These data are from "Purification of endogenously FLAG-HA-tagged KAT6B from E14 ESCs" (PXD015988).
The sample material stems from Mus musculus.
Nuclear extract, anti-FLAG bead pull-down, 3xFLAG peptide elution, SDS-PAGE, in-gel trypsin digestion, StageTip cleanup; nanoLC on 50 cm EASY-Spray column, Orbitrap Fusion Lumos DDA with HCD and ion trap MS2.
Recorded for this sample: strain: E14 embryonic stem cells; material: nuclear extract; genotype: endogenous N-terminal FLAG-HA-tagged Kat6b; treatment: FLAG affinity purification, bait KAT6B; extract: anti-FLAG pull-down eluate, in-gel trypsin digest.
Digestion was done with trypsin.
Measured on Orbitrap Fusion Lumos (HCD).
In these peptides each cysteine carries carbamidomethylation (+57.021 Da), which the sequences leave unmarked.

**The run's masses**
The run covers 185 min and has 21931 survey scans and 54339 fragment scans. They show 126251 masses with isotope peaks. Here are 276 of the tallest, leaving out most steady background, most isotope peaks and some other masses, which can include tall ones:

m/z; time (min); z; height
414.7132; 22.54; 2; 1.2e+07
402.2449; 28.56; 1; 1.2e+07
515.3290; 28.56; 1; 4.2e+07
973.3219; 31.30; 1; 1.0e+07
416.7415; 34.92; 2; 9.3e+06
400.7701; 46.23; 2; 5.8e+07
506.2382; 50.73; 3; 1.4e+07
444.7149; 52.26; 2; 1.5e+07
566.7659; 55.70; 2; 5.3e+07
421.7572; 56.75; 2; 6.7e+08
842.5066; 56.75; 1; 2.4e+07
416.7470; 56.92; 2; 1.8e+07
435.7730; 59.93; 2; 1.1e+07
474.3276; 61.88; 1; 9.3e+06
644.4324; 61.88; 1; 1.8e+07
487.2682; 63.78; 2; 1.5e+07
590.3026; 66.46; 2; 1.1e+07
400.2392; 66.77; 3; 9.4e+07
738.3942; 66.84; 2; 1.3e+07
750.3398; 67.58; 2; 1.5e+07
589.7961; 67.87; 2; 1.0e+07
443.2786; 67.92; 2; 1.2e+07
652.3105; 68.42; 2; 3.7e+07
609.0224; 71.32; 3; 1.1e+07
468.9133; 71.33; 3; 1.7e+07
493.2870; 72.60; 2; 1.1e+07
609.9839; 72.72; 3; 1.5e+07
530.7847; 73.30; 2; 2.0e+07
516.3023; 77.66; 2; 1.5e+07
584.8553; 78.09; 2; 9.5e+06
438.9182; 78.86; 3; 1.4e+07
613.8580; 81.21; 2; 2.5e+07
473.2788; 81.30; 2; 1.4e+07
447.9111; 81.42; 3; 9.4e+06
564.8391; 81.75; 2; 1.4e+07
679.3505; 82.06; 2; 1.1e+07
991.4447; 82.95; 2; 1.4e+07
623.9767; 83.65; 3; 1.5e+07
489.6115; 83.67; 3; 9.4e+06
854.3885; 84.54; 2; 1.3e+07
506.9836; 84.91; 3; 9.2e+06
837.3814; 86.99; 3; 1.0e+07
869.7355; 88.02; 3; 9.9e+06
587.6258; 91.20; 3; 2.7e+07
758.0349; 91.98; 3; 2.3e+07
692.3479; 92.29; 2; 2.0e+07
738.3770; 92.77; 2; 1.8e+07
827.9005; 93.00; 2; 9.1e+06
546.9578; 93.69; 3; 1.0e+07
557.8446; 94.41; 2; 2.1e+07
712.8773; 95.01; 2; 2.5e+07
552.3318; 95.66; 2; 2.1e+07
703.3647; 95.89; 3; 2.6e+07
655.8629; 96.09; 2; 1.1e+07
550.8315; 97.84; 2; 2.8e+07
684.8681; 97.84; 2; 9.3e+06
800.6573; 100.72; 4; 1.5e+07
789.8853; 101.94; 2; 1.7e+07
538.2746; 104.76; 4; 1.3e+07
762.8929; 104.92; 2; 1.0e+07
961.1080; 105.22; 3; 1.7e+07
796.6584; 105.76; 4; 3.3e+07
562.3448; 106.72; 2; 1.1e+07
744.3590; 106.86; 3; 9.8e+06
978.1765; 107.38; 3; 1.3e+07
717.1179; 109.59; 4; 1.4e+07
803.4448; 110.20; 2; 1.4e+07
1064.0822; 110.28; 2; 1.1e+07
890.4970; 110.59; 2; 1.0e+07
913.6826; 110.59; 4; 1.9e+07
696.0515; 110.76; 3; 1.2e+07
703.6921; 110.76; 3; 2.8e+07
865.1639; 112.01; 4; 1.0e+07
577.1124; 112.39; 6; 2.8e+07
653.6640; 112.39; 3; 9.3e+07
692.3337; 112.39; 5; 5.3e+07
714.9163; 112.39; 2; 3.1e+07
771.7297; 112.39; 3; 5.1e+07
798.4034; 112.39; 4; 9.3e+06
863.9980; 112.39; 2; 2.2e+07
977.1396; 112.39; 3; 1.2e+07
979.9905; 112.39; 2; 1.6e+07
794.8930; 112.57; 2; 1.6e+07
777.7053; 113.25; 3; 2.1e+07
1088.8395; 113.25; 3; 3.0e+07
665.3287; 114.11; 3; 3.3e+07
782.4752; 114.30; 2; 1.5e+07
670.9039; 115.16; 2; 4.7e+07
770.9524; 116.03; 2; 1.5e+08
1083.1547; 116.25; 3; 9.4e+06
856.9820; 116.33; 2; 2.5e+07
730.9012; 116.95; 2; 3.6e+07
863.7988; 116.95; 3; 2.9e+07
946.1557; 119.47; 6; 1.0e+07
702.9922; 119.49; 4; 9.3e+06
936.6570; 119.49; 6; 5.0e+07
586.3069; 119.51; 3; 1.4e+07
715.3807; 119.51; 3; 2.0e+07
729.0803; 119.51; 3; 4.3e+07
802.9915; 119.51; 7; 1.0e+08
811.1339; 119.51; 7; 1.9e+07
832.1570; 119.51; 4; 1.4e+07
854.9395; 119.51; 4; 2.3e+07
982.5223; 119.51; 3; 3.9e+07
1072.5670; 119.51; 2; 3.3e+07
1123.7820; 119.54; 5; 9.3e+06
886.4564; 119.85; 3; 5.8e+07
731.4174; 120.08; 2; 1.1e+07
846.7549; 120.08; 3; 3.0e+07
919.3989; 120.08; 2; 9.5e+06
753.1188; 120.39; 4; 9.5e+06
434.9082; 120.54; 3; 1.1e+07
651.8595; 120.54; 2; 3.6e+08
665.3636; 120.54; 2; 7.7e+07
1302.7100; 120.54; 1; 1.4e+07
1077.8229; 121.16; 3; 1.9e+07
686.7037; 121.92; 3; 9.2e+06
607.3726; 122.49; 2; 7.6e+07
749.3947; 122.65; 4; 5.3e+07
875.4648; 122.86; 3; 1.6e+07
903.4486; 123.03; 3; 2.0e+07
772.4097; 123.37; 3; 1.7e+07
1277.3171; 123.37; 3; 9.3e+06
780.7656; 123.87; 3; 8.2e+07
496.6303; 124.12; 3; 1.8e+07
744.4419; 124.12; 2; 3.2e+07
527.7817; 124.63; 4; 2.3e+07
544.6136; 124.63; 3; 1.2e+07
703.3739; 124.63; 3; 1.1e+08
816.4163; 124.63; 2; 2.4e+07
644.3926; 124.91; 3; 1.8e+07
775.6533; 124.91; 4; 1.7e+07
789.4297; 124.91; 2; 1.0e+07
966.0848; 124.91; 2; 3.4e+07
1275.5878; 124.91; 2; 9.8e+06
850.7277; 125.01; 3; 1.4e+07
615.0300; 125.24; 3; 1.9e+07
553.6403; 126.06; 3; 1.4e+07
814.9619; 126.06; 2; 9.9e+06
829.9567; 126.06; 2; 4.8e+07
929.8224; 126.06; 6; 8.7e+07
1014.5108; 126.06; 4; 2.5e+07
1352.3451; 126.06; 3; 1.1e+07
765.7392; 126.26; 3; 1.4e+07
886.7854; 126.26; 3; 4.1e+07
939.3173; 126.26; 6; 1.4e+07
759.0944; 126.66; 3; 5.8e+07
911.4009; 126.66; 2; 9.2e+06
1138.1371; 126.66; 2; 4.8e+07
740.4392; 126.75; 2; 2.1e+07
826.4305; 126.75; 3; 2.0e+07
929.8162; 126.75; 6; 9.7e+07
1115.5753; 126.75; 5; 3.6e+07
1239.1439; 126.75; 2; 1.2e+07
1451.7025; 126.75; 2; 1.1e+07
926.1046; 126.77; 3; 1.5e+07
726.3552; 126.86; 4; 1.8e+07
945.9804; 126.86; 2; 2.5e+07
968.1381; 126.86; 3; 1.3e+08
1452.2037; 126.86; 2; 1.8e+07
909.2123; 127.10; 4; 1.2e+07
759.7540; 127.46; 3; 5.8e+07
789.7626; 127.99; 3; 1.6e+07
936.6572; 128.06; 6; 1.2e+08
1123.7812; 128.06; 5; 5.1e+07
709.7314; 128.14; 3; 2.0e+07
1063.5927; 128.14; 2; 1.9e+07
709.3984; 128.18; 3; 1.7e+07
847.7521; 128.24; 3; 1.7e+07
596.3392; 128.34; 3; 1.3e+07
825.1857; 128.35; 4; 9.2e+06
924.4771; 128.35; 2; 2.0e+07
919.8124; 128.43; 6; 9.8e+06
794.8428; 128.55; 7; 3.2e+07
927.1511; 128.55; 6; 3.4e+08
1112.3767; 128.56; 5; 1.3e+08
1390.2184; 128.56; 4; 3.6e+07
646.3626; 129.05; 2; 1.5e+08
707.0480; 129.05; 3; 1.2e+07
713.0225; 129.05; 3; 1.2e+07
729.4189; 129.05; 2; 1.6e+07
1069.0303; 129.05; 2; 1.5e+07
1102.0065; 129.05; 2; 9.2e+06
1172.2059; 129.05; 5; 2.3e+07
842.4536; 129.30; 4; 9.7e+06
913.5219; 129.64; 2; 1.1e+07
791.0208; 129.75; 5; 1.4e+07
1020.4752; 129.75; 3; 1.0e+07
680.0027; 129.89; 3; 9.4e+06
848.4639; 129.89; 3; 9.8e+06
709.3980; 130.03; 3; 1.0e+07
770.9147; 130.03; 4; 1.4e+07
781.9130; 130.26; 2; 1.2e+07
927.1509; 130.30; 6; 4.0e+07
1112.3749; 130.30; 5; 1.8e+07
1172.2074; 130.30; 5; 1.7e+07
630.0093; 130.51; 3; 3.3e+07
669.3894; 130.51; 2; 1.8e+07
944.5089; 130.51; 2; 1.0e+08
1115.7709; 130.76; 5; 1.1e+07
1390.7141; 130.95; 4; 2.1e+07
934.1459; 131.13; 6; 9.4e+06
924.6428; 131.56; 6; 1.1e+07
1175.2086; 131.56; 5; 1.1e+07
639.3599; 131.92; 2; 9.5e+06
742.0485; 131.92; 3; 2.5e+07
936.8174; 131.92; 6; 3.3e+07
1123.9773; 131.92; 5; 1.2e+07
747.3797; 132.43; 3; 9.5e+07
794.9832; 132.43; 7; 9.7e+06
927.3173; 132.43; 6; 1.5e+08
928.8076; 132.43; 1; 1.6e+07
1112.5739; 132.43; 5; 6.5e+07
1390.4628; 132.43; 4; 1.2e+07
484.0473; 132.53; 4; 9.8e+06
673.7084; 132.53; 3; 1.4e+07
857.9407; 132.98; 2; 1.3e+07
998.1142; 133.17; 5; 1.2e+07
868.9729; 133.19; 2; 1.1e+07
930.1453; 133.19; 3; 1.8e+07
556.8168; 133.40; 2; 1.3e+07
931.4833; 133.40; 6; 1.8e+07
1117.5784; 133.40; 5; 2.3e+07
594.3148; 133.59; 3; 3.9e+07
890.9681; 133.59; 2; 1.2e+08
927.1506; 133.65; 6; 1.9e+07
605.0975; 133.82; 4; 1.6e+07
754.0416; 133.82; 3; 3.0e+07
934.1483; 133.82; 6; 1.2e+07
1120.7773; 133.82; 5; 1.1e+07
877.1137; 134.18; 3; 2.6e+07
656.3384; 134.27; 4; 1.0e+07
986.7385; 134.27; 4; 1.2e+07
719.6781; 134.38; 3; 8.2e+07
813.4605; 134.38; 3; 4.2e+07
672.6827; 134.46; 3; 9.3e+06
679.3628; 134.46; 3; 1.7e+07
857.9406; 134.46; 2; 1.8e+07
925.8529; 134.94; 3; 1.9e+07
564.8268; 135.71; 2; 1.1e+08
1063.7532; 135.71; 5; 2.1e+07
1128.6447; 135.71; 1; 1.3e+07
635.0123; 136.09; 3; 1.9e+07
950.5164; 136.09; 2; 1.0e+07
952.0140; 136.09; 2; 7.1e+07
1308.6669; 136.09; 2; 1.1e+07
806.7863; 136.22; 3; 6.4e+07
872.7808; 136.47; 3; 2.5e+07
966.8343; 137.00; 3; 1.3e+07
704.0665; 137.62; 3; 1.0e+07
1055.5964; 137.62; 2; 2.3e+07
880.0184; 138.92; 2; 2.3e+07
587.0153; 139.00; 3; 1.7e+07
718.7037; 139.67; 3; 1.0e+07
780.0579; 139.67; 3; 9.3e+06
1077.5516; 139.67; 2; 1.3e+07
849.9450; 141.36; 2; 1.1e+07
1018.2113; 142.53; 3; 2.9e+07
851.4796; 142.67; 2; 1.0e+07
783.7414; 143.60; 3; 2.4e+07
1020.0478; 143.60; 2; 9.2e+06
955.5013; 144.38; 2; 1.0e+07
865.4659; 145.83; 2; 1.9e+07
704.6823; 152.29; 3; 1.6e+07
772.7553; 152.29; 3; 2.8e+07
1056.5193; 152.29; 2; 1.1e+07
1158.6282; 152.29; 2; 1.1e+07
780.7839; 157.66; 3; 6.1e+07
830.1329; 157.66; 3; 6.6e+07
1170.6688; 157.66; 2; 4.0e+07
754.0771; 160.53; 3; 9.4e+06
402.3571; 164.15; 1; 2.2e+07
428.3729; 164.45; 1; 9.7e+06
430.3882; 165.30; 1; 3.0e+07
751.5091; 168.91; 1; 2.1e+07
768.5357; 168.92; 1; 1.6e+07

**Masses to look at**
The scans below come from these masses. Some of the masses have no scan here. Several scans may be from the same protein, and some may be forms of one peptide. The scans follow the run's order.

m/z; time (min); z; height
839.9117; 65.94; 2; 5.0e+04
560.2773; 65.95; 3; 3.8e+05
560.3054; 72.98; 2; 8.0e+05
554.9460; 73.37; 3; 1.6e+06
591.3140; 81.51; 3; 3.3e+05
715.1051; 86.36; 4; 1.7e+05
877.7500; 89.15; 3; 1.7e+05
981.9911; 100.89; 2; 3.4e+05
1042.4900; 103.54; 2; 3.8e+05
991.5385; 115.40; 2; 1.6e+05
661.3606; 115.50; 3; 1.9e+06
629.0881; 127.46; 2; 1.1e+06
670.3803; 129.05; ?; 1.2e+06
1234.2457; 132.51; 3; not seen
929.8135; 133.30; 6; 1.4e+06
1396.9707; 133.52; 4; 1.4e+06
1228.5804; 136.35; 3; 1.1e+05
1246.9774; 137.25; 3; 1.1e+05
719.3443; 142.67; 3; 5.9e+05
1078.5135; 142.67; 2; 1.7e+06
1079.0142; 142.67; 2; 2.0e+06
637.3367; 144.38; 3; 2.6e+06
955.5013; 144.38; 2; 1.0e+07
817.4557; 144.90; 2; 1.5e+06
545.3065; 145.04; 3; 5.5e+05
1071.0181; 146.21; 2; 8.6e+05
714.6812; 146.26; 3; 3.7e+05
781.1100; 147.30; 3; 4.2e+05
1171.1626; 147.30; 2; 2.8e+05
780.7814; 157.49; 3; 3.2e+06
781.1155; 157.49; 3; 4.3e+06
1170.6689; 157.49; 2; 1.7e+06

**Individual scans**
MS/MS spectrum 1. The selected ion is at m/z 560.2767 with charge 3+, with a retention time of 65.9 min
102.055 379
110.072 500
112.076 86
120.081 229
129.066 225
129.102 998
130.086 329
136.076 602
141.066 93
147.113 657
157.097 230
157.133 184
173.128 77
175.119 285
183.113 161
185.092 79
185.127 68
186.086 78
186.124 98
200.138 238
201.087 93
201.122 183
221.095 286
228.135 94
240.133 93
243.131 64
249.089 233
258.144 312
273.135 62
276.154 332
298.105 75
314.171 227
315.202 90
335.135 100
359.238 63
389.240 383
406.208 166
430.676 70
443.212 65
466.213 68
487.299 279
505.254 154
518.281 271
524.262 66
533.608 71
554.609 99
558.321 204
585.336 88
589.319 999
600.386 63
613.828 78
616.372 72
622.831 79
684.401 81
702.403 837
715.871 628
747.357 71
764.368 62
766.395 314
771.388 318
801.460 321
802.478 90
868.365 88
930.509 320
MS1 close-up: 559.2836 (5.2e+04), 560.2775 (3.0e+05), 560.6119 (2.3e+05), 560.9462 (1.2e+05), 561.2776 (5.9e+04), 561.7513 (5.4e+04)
Explained peaks:
ion	m/z
y1	147.11
y2	276.15
y3	389.24
y4	518.28
y5	589.32
y6	702.40
y7	801.46
y8	930.51
y10++	558.32
y11++	622.83
y13++	715.87
y14++	766.40
b2	249.09
y1-H2O	129.10
y1-NH3	130.09
y2-H2O	258.14
y6-H2O	684.40
y11-H2O++	613.83
b2-CH4SO	185.09
b8-H2O++	430.68
a2	221.10
prec-NH3+++	554.61
internal IA-CO	157.13
internal IA	185.13
internal GK	186.12
internal AE	201.09
internal IAE	314.17
internal AEIE	443.21
imm E	102.06
Assignment: M[+15.9949]TGEEGKEVIAEIEK
Estimated probability: 0.99
Protein: Telomere-associated protein RIF1 (Rif1, Q6PR54)

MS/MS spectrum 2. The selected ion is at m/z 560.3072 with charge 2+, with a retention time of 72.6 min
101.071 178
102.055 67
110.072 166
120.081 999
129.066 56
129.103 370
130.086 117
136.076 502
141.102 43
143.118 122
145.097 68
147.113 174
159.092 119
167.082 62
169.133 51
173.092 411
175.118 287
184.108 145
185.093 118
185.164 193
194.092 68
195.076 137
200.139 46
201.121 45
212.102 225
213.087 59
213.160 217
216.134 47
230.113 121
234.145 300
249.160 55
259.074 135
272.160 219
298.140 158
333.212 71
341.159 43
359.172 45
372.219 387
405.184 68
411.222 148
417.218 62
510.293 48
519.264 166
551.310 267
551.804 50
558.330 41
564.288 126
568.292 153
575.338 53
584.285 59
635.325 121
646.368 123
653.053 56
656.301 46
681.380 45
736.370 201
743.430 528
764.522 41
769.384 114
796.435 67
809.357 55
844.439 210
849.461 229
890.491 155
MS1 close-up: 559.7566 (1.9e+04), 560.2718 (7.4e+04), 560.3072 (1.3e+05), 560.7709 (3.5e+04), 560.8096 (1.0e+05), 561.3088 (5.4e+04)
Explained peaks:
ion	m/z
y1	147.11
y2	234.15
y3	333.21
y5	575.34
y6	646.37
y7	743.43
y7++	372.22
y8	890.49
b2	230.11
y1-H2O	129.10
y1-NH3	130.09
y2-H2O	216.13
b2-H2O	212.10
b2-NH3	213.09
b3-H2O	359.17
b6-H2O	656.30
b7-H2O	769.38
a1	101.07
internal LV-CO	185.16
internal LV	213.16
internal PAE	298.14
internal PAEL	411.22
internal PAELV	510.29
imm E	102.06
imm F	120.08
Assignment: QTFPAELVSK
Estimated probability: 0.99
Protein: Telomere-associated protein RIF1 (Rif1, Q6PR54)

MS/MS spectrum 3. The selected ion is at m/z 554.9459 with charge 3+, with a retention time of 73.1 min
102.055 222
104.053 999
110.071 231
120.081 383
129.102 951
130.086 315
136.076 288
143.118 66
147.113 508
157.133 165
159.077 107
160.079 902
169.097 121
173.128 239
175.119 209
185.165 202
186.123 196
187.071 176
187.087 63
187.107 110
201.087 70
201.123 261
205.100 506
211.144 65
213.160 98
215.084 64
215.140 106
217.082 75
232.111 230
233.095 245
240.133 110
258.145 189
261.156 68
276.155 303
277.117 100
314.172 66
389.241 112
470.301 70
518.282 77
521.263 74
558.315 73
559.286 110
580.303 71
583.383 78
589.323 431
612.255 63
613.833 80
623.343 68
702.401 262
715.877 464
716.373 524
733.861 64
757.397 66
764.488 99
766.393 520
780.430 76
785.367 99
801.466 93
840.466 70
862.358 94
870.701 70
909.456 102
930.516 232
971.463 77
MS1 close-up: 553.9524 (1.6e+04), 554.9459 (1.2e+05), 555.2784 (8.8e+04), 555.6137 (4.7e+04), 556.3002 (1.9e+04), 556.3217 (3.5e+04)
Relative to scan 1, this peptide measures about 15.99 Da lighter. Shared peaks include scan 1's y4, y5, y6, y7, y8, y10++, y13++ and y14++. Shifted by that mass: that scan's b2 to 233.10.
Explained peaks:
ion	m/z
y1	147.11
y2	276.16
y3	389.24
y4	518.28
y5	589.32
y6	702.40
y7	801.47
y8	930.52
y10++	558.32
y13++	715.88
y14++	766.39
b2	233.10
b8	862.36
y1-H2O	129.10
y1-NH3	130.09
y2-H2O	258.15
y11-H2O++	613.83
y14-H2O++	757.40
b2-H2O	215.08
a2	205.10
internal TG	159.08
internal VI-CO	185.17
internal GK	186.12
internal GE	187.07
internal AE	201.09
internal VI	213.16
internal IAE	314.17
imm E	102.06
imm M	104.05
y13++ isotope	716.37
Assignment: MTGEEGKEVIAEIEK
Estimated probability: 0.99
Protein: Telomere-associated protein RIF1 (Rif1, Q6PR54)

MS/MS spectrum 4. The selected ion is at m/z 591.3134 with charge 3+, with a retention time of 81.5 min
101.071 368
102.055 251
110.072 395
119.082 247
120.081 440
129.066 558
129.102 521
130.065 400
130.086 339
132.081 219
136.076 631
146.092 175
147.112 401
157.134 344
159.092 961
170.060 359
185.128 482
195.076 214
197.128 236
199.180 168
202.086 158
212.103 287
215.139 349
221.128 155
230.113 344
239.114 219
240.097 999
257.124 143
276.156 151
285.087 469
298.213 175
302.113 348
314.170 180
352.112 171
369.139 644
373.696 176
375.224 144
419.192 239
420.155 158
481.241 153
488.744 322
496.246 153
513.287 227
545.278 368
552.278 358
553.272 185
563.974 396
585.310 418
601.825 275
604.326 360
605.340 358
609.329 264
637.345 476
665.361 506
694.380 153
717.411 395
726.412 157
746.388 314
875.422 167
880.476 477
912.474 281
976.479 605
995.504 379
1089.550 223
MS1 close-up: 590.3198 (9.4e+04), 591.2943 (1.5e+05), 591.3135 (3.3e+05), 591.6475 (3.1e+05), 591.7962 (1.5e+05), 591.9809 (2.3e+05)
Explained peaks:
ion	m/z
y1	147.11
y4	496.25
y5	609.33
y6	746.39
y6++	373.70
y7	875.42
y8	976.48
y8++	488.74
y9	1089.55
y9++	545.28
y10++	601.83
y11++	637.35
b2	257.12
y1-H2O	129.10
y1-NH3	130.09
y8-CH4SO	912.47
y9-CH4SO++	513.29
b2-H2O	239.11
b2-NH3	240.10
b3-NH3	369.14
b4-H2O	481.24
b5-H2O	552.28
b5-NH3	553.27
b6-H2O	665.36
b8-NH3	880.48
a1	101.07
prec-H2O+++	585.31
internal IA-CO	157.13
internal IA	185.13
internal IT-H2O	197.13
internal IT	215.14
internal IAL	298.21
internal EIA	314.17
imm E	102.06
imm H	110.07
Assignment: QQEIALITEHLM[+15.9949]TTK
Estimated probability: 0.99
Protein: Telomere-associated protein RIF1 (Rif1, Q6PR54)

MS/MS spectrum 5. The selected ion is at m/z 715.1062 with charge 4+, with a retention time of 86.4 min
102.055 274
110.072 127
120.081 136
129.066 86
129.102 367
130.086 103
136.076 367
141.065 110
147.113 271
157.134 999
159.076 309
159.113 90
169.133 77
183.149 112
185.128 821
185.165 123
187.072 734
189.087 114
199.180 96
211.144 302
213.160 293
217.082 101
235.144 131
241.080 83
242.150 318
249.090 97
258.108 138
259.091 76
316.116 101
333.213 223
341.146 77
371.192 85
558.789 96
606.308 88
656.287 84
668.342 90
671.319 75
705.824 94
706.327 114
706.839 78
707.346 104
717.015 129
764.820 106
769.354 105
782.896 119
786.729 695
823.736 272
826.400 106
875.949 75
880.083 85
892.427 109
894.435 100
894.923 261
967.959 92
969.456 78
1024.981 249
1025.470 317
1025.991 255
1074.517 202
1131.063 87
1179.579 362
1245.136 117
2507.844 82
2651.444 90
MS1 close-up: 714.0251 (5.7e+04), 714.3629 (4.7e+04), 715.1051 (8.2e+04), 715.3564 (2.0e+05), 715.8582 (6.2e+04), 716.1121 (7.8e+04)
Explained peaks:
ion	m/z
y1	147.11
y3	333.21
y6	606.31
y7	707.35
y14++	769.35
y16++	894.44
y17++	967.96
y18++	1024.98
y19++	1074.52
y20++	1131.06
y21++	1179.58
y21+++	786.73
b2	185.13
b3	242.15
b4	371.19
y1-H2O	129.10
y1-NH3	130.09
a2	157.13
internal AG	129.07
internal TG-H2O	141.07
internal TG	159.08
internal PL-CO	183.15
internal LV-CO	185.17
internal GE	187.07
internal PL	211.14
internal LV	213.16
internal EE-H2O	241.08
internal AGE	258.11
internal EE	259.09
internal GEE	316.12
imm E	102.06
imm H	110.07
imm F	120.08
Assignment: LAGEEPLVNFHLGLKEENCTTGDSVK
Estimated probability: 0.99
Protein: a variant or close relative of Telomere-associated protein RIF1 (Rif1, Q6PR54)

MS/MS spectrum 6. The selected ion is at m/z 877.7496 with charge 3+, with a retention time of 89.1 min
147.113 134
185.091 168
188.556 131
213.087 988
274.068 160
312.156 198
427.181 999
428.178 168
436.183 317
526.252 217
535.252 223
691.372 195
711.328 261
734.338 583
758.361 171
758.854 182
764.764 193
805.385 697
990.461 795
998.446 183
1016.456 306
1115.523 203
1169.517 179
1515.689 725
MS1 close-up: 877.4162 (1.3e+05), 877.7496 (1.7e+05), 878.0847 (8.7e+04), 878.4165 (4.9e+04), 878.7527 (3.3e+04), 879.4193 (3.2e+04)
Explained peaks:
ion	m/z
y1	147.11
y3	436.18
y4	535.25
y6	734.34
y7	805.39
y9	990.46
y14	1515.69
y14++	758.36
b10	1016.46
b11	1115.52
b10-H2O	998.45
internal PD-CO	185.09
internal PD	213.09
internal VPD	312.16
internal PDVD	427.18
Assignment: TSNQTLDGQAVPDVDVNAAAQVCEK via the M+1 peak
Estimated probability: 0.90
Protein: a variant or close relative of Telomere-associated protein RIF1 (Rif1, Q6PR54)

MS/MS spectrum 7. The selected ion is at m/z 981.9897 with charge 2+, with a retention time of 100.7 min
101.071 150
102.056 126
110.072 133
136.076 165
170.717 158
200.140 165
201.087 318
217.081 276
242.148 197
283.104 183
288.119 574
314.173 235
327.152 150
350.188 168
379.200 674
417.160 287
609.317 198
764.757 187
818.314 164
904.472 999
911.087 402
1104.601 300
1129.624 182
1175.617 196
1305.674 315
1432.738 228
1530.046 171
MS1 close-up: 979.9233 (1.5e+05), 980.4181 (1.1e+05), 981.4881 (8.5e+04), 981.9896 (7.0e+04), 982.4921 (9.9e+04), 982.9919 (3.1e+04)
Explained peaks:
ion	m/z
y3	379.20
y8	904.47
y10	1104.60
y11	1175.62
y13	1432.74
b2	217.08
b3	288.12
b4	417.16
internal EA	201.09
internal LQ	242.15
internal AEL	314.17
imm Q	101.07
imm E	102.06
Assignment: SEAELQEASLPSEIVTMK via the M+1 peak
Estimated probability: 0.90
Protein: a variant or close relative of Telomere-associated protein RIF1 (Rif1, Q6PR54)

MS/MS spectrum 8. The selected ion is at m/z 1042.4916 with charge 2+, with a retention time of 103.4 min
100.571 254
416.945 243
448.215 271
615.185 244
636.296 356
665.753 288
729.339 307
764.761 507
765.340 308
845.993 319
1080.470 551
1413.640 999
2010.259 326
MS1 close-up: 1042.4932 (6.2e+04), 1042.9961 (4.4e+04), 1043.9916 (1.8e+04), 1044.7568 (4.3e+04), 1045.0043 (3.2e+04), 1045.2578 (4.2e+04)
Explained peaks:
ion	m/z
y4	448.22
y6	636.30
y7	765.34
y10	1080.47
y13	1413.64
Assignment: LDVNTQSFVSDIETSSGER
Estimated probability: 0.90
Protein: a variant or close relative of Telomere-associated protein RIF1 (Rif1, Q6PR54)

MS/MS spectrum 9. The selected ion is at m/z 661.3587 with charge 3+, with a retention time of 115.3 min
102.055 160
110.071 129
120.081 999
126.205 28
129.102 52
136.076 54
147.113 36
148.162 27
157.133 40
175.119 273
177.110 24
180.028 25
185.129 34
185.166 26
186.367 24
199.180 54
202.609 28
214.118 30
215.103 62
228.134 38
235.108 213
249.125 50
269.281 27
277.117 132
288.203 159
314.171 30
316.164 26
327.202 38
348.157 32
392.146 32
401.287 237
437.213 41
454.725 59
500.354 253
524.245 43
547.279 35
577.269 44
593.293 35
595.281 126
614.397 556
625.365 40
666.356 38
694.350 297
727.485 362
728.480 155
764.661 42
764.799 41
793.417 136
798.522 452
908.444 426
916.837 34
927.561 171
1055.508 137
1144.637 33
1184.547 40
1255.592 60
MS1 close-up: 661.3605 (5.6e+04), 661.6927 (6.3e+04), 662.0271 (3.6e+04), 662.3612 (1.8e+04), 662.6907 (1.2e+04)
Explained peaks:
ion	m/z
y1	175.12
y2	288.20
y3	401.29
y4	500.35
y5	614.40
y6	727.49
y7	798.52
y8	927.56
b4	437.21
b5	524.25
b6	595.28
b7	694.35
b8	793.42
b9	908.44
b9++	454.73
b10	1055.51
b11	1184.55
b12	1255.59
b6-H2O	577.27
a7	666.36
internal AL-CO	157.13
internal AL	185.13
internal NV	214.12
internal VD	215.10
internal LN	228.13
internal FE-CO	249.13
internal FE	277.12
internal VVD	314.17
internal LNV	327.20
internal FEA	348.16
internal DFE	392.15
imm E	102.06
imm H	110.07
imm F	120.08
Assignment: GEIHSAVVDFEALNVIIR
Estimated probability: 0.99
Protein: Telomere-associated protein RIF1 (Rif1, Q6PR54)

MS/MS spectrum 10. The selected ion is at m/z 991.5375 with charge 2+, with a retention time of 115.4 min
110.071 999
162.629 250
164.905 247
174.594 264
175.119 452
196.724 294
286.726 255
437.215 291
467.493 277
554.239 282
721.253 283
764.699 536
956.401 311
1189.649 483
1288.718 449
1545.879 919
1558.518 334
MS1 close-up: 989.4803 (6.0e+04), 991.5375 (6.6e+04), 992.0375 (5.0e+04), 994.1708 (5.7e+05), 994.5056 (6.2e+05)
Explained peaks:
ion	m/z
y1	175.12
y10	1189.65
y11	1288.72
y14	1545.88
b4	437.22
imm H	110.07
Assignment: GEIHSAVVDFEALNVIIR
Estimated probability: 0.60
Protein: Telomere-associated protein RIF1 (Rif1, Q6PR54), if the peptide is right

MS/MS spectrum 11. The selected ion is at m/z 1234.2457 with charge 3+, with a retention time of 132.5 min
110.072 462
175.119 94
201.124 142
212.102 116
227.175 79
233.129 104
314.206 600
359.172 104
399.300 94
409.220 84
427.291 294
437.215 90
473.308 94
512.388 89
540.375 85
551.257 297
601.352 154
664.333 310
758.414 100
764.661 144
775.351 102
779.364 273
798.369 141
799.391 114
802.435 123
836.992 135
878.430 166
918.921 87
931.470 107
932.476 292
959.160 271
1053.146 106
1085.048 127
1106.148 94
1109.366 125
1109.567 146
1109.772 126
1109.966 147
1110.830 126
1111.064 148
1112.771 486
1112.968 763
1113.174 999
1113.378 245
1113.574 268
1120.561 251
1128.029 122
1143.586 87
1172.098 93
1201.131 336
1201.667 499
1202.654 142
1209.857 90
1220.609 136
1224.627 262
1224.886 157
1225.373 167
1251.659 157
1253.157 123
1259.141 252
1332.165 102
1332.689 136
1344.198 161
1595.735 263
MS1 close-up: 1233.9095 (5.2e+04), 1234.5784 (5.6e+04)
Explained peaks:
ion	m/z
y4	473.31
y7	802.44
y8	931.47
y14	1595.74
y14++	798.37
b2	201.12
b3	314.21
b4	427.29
b5	540.38
y8 isotope	932.48
Assignment: SLLLLPGLENVEMM[+15.9949]DESSEPYSESTENSQLNVK via the M+2 peak
Estimated probability: 0.40
Close rivals: SLLLLPGLENVEM[+15.9949]MDESSEPYSESTENSQLNVK via the M+2 peak, 0.40; SLLLLPGLEN[+0.9840]VEM[+15.9949]MDESSEPYSESTENSQLNVK via the M+1 peak, 0.05
Protein: a variant or close relative of Telomere-associated protein RIF1 (Rif1, Q6PR54)

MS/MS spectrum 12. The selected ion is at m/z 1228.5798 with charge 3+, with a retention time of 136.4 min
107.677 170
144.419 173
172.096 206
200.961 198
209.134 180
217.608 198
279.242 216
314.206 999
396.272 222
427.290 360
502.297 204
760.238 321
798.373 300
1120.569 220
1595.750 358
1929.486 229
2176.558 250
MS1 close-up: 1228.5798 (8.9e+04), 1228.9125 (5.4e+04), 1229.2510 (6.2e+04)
Explained peaks:
ion	m/z
y14	1595.75
y14++	798.37
b3	314.21
b4	427.29
Assignment: SLLLLPGLENVEMMDESSEPYSESTENSQLNVK via the M+1 peak
Estimated probability: 0.55
Close rivals: SLLLLPGLEN[+0.9840]VEMMDESSEPYSESTENSQLNVK, 0.05
Protein: a variant or close relative of Telomere-associated protein RIF1 (Rif1, Q6PR54), if the peptide is right

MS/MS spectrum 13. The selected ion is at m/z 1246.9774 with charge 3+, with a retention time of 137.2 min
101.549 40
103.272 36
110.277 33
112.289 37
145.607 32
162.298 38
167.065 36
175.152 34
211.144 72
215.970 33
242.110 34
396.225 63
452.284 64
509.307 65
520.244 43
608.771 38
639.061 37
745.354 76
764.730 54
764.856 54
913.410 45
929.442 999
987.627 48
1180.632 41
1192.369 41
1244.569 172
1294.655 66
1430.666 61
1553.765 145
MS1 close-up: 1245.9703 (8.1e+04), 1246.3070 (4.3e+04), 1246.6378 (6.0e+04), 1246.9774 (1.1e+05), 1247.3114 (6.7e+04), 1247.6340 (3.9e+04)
Explained peaks:
ion	m/z
y5	520.24
y7	745.35
y9	929.44
y12	1244.57
y14	1430.67
b4	396.23
b5	509.31
b12	1294.66
b14	1553.77
internal LP	211.14
internal PLIQ	452.28
Assignment: LGPQLPANFEQVCVPLIQSTISVDSIPSPQGNSSR via the M+3 peak
Estimated probability: 0.90
Protein: Telomere-associated protein RIF1 (Rif1, Q6PR54)

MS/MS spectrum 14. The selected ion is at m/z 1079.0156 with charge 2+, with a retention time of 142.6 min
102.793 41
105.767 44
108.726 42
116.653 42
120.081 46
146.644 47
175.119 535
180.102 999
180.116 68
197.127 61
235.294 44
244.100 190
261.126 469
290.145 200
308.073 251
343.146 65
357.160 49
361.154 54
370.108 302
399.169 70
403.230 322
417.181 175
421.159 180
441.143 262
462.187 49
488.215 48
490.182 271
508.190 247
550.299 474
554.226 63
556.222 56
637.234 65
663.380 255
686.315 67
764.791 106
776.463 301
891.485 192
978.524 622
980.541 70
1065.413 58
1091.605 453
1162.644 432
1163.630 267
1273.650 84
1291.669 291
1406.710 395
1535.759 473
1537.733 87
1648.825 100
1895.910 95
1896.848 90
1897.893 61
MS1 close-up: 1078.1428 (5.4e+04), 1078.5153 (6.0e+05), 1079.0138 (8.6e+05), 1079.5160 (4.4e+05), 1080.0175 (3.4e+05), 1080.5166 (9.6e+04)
Explained peaks:
ion	m/z
y1	175.12
y2	290.15
y3	403.23
y4	550.30
y5	663.38
y6	776.46
y7	891.49
y8	978.52
y9	1091.61
y10	1162.64
y11	1291.67
y12	1406.71
y13	1535.76
y14	1648.83
y16	1895.91
b2	261.13
b3	421.16
b4	508.19
b9	1065.41
b2-CH4SO	197.13
b3-CH4SO	357.16
b4-H2O	490.18
b6-CH4SO	686.32
internal M[+15.9949]C	308.07
internal CSL	361.15
imm F	120.08
Assignment: IM[+15.9949]CSLEDEALSDLLFLDR via the M+1 peak
Estimated probability: 0.99
Protein: a variant or close relative of Telomere-associated protein RIF1 (Rif1, Q6PR54)

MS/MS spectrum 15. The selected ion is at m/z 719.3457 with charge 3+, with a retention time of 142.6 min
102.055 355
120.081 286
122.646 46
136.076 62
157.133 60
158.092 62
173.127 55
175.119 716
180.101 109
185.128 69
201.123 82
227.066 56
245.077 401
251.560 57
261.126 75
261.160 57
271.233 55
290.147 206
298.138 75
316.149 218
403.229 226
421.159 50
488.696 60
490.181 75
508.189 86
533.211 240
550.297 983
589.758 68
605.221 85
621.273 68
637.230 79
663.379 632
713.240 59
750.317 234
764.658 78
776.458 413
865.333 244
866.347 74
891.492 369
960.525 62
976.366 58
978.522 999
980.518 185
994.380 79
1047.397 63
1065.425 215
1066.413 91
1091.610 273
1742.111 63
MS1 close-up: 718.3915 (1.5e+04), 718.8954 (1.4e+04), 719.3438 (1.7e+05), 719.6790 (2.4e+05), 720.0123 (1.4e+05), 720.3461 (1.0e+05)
Explained peaks:
ion	m/z
y1	175.12
y2	290.15
y3	403.23
y4	550.30
y5	663.38
y6	776.46
y7	891.49
y8	978.52
y9	1091.61
b2	261.13
b3	421.16
b4	508.19
b5	621.27
b6	750.32
b7	865.33
b8	994.38
b9	1065.43
y1-NH3	158.09
y8-H2O	960.53
b4-H2O	490.18
b8-H2O	976.37
b9-H2O	1047.40
internal AL-CO	157.13
internal SL-CO	173.13
internal AL	185.13
internal SL	201.12
internal ED-H2O	227.07
internal ED	245.08
internal LF	261.16
internal LSD-H2O	298.14
internal LSD	316.15
imm E	102.06
imm F	120.08
Assignment: IM[+15.9949]CSLEDEALSDLLFLDR
Estimated probability: 0.99
Protein: a variant or close relative of Telomere-associated protein RIF1 (Rif1, Q6PR54)

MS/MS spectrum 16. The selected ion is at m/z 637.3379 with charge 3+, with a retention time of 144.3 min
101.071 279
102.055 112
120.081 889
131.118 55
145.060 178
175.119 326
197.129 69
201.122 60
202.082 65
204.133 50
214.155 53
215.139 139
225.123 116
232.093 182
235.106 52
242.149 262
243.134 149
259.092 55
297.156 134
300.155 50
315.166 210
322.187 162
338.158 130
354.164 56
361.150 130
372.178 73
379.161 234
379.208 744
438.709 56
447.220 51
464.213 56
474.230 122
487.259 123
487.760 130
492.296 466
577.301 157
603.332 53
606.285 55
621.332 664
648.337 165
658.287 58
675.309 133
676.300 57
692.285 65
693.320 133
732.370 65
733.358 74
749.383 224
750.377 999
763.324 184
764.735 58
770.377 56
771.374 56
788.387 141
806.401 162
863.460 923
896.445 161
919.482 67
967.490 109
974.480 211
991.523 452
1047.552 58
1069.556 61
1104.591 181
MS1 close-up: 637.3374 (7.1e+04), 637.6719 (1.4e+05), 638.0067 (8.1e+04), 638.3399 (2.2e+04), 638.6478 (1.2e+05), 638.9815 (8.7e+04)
Explained peaks:
ion	m/z
y1	175.12
y2	322.19
y3	379.21
y4	492.30
y5	621.33
y6	750.38
y7	863.46
y8	991.52
y9	1104.59
b2	145.06
b3	232.09
b4	379.16
b6	606.29
b7	693.32
b8	806.40
b9	919.48
b10	1047.55
y5-H2O	603.33
y6-H2O	732.37
y6-NH3	733.36
y8-NH3	974.48
y8-H2O++	487.26
b4-H2O	361.15
b5-H2O	474.23
b7-H2O	675.31
b7-NH3	676.30
b8-H2O	788.39
internal SL	201.12
internal NS	202.08
internal LQ-CO	214.16
internal LE-CO	215.14
internal LE-H2O	225.12
internal SF	235.11
internal LQ	242.15
internal LE	243.13
internal EE	259.09
internal INS-H2O	297.16
internal ELG	300.16
internal INS	315.17
internal LEE-H2O	354.16
internal LEE	372.18
internal ELGF	447.22
imm Q	101.07
imm E	102.06
imm F	120.08
y8-H2O++ isotope	487.76
Assignment: SGSFINSLLQLEELGFR
Estimated probability: 0.99
Protein: Telomere-associated protein RIF1 (Rif1, Q6PR54)

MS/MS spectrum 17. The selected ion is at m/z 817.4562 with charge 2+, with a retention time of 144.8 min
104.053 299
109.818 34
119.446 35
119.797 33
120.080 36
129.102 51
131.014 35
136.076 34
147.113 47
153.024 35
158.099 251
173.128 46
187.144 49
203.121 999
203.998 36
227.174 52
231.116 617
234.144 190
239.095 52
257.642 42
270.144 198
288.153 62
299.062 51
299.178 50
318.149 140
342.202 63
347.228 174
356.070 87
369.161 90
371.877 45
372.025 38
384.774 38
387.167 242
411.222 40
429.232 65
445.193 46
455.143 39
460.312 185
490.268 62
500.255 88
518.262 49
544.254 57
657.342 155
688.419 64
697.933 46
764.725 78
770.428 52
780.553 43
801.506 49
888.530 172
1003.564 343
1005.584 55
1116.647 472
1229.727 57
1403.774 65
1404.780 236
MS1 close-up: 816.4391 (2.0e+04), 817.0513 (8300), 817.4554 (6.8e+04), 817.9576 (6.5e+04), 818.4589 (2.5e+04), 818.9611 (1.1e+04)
Explained peaks:
ion	m/z
y1	147.11
y2	234.14
y3	347.23
y4	460.31
y6	688.42
y7	801.51
y8	888.53
y9	1003.56
y10	1116.65
y11	1229.73
b2	231.12
b3	318.15
b5	518.26
y1-H2O	129.10
b4-H2O	387.17
b5-H2O	500.26
a2	203.12
a5	490.27
internal II	227.17
internal SSI-H2O	270.14
internal SSI	288.15
internal IID	342.20
internal SIID	429.23
internal DSLE	445.19
imm M	104.05
Assignment: MVSSIIDSLEVILSK
Estimated probability: 0.99
Protein: Telomere-associated protein RIF1 (Rif1, Q6PR54)

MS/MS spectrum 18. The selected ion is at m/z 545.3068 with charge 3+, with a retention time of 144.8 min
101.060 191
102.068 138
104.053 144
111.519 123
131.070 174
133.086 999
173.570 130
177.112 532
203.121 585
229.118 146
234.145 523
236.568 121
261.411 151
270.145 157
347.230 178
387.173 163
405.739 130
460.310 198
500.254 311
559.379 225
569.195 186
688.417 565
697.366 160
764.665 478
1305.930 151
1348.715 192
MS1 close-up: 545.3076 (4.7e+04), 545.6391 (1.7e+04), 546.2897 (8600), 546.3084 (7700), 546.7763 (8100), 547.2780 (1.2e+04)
Same neutral mass as scan 17, at another charge and at about the same time. Recurring here: scan 17's y2, y3, y4 and y6.
Explained peaks:
ion	m/z
y2	234.15
y3	347.23
y4	460.31
y5	559.38
y6	688.42
b4-H2O	387.17
b5-H2O	500.25
a2	203.12
internal ID	229.12
imm M	104.05
Assignment: MVSSIIDSLEVILSK
Estimated probability: 0.90
Protein: Telomere-associated protein RIF1 (Rif1, Q6PR54)

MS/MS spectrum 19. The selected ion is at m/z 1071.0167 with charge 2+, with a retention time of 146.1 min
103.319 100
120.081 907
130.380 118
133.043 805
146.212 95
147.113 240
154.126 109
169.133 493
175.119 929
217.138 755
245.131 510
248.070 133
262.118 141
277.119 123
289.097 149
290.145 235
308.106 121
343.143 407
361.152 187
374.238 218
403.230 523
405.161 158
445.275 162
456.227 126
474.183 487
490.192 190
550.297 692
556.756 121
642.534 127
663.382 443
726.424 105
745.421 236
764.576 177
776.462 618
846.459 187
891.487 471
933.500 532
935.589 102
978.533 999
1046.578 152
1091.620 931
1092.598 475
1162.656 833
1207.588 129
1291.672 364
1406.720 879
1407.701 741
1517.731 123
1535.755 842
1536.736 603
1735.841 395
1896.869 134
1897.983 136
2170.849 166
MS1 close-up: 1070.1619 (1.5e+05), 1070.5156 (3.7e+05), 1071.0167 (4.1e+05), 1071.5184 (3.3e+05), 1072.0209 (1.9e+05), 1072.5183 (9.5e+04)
Explained peaks:
ion	m/z
y1	175.12
y2	290.15
y3	403.23
y4	550.30
y5	663.38
y6	776.46
y7	891.49
y8	978.53
y9	1091.62
y10	1162.66
y11	1291.67
y12	1406.72
y13	1535.76
b2	245.13
b3	405.16
y13-H2O	1517.73
b4-H2O	474.18
a2	217.14
internal CS	248.07
internal CSL-H2O	343.14
internal CSL	361.15
internal CSLE	490.19
imm F	120.08
imm C(cam)	133.04
Assignment: IMCSLEDEALSDLLFLDR via the M+1 peak
Estimated probability: 0.99
Protein: a variant or close relative of Telomere-associated protein RIF1 (Rif1, Q6PR54)

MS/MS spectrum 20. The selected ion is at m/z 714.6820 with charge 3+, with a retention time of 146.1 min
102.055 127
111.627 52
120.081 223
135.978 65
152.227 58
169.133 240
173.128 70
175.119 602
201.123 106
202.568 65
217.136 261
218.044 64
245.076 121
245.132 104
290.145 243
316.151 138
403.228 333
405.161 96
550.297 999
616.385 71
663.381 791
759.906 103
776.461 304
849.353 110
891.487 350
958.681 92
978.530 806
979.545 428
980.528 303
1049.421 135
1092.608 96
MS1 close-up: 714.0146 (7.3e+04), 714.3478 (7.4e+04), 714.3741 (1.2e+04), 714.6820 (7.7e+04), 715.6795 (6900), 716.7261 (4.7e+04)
Explained peaks:
ion	m/z
y1	175.12
y2	290.15
y3	403.23
y4	550.30
y5	663.38
y6	776.46
y7	891.49
y8	978.53
b2	245.13
b3	405.16
b7	849.35
b9	1049.42
a2	217.14
internal SL-CO	173.13
internal SL	201.12
internal ED	245.08
internal LSD	316.15
imm E	102.06
imm F	120.08
Assignment: IMCSLEDEALSDLLFLDR via the M+2 peak
Estimated probability: 0.99
Protein: a variant or close relative of Telomere-associated protein RIF1 (Rif1, Q6PR54)

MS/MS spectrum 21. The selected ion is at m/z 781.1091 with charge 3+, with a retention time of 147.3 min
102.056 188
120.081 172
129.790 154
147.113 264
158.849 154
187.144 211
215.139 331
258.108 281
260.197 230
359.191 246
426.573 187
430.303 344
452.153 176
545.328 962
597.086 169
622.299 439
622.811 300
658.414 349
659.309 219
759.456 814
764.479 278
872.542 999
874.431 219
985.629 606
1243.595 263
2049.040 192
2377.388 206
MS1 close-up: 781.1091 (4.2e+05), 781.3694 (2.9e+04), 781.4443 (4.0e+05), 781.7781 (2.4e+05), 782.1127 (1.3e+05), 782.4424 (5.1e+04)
Explained peaks:
ion	m/z
y1	147.11
y2	260.20
y3++	187.14
y4	430.30
y5	545.33
y6	658.41
y7	759.46
y8	872.54
y9	985.63
b2	215.14
b4	359.19
internal QE	258.11
imm E	102.06
Assignment: ITSGLSEANIQELLLTLN[+0.9840]GIIK
Estimated probability: 0.99
Protein: Telomere-associated protein RIF1 (Rif1, Q6PR54)

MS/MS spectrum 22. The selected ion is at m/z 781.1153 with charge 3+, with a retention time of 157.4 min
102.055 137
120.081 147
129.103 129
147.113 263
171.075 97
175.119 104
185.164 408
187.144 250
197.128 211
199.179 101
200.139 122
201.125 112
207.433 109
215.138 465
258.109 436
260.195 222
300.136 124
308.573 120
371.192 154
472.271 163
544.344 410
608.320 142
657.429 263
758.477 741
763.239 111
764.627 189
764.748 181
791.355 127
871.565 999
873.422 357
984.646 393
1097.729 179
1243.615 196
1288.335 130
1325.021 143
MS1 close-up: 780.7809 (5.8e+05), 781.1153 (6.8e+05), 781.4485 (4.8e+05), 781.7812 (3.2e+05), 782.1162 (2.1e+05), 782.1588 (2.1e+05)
Explained peaks:
ion	m/z
y1	147.11
y2	260.20
y3++	187.14
y5	544.34
y6	657.43
y7	758.48
y8	871.57
y9	984.65
y10	1097.73
b2	215.14
b5	472.27
b9	873.42
b12	1243.62
y1-H2O	129.10
b2-H2O	197.13
internal LS	201.13
internal QE	258.11
internal IQE	371.19
imm E	102.06
Assignment: ITSGLSEANIQELLLTLNGIIK via the M+1 peak
Estimated probability: 0.99
Protein: Telomere-associated protein RIF1 (Rif1, Q6PR54)

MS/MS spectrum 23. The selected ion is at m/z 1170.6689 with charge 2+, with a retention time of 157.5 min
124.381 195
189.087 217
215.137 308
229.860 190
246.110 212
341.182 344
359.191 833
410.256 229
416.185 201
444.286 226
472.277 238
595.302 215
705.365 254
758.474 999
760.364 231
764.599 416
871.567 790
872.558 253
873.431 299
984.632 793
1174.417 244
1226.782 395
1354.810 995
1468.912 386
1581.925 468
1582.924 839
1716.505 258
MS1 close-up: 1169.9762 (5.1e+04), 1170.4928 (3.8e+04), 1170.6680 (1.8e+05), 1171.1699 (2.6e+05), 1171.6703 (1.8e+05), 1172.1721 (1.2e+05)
Compared with scan 21, the neutral mass is about 0.98 Da lighter. Recurring here: scan 21's b2 and b4. Shifted by that mass: scan 21's y7 to 758.47, y8 to 871.57, y9 to 984.63.
Explained peaks:
ion	m/z
y7	758.47
y8	871.57
y9	984.63
y11	1226.78
y12	1354.81
b2	215.14
b4	359.19
b5	472.28
b9	873.43
b4-H2O	341.18
internal TS	189.09
Assignment: ITSGLSEANIQELLLTLNGIIK
Estimated probability: 0.90
Protein: Telomere-associated protein RIF1 (Rif1, Q6PR54)

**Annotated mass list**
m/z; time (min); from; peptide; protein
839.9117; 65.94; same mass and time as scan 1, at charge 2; M[+15.9949]TGEEGKEVIAEIEK; Rif1
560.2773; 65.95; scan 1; M[+15.9949]TGEEGKEVIAEIEK; Rif1
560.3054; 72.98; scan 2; QTFPAELVSK; Rif1
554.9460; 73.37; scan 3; MTGEEGKEVIAEIEK; Rif1
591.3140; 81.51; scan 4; QQEIALITEHLM[+15.9949]TTK; Rif1
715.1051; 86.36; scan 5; LAGEEPLVNFHLGLKEENCTTGDSVK; a variant or close relative of Rif1
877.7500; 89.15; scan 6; TSNQTLDGQAVPDVDVNAAAQVCEK via the M+1 peak; a variant or close relative of Rif1
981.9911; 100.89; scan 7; SEAELQEASLPSEIVTMK via the M+1 peak; a variant or close relative of Rif1
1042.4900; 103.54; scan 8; LDVNTQSFVSDIETSSGER; a variant or close relative of Rif1
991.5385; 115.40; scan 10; GEIHSAVVDFEALNVIIR (uncertain); Rif1, if the peptide is right
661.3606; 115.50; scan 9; GEIHSAVVDFEALNVIIR; Rif1
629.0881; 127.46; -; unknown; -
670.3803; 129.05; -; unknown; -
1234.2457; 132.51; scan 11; SLLLLPGLENVEMM[+15.9949]DESSEPYSESTENSQLNVK via the M+2 peak (modification uncertain); a variant or close relative of Rif1
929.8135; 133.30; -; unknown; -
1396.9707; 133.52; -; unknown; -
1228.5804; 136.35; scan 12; SLLLLPGLENVEMMDESSEPYSESTENSQLNVK via the M+1 peak (uncertain); a variant or close relative of Rif1, if the peptide is right
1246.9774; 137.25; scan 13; LGPQLPANFEQVCVPLIQSTISVDSIPSPQGNSSR via the M+3 peak; Rif1
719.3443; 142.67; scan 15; IM[+15.9949]CSLEDEALSDLLFLDR; a variant or close relative of Rif1
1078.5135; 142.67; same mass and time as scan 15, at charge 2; IM[+15.9949]CSLEDEALSDLLFLDR; a variant or close relative of Rif1
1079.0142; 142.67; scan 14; IM[+15.9949]CSLEDEALSDLLFLDR via the M+1 peak; a variant or close relative of Rif1
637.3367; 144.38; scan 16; SGSFINSLLQLEELGFR; Rif1
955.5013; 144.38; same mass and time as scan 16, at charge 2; SGSFINSLLQLEELGFR; Rif1
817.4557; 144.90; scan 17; MVSSIIDSLEVILSK; Rif1
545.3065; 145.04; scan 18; MVSSIIDSLEVILSK; Rif1
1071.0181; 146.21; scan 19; IMCSLEDEALSDLLFLDR via the M+1 peak; a variant or close relative of Rif1
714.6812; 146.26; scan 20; IMCSLEDEALSDLLFLDR via the M+2 peak; a variant or close relative of Rif1
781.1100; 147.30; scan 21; ITSGLSEANIQELLLTLN[+0.9840]GIIK; Rif1
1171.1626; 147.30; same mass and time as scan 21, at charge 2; ITSGLSEANIQELLLTLN[+0.9840]GIIK; Rif1
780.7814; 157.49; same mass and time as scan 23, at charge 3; ITSGLSEANIQELLLTLNGIIK; Rif1
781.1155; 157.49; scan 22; ITSGLSEANIQELLLTLNGIIK via the M+1 peak; Rif1
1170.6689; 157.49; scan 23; ITSGLSEANIQELLLTLNGIIK; Rif1

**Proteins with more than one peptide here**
- Scans 1, 2, 3, 4, 5, 6, 7, 8, 9, 11, 13, 14, 15, 16, 17, 18, 19, 20, 21, 22 and 23: 14 peptides of Telomere-associated protein RIF1 (Rif1, Q6PR54) or of its close relatives. Scans 10 and 12 may belong here too.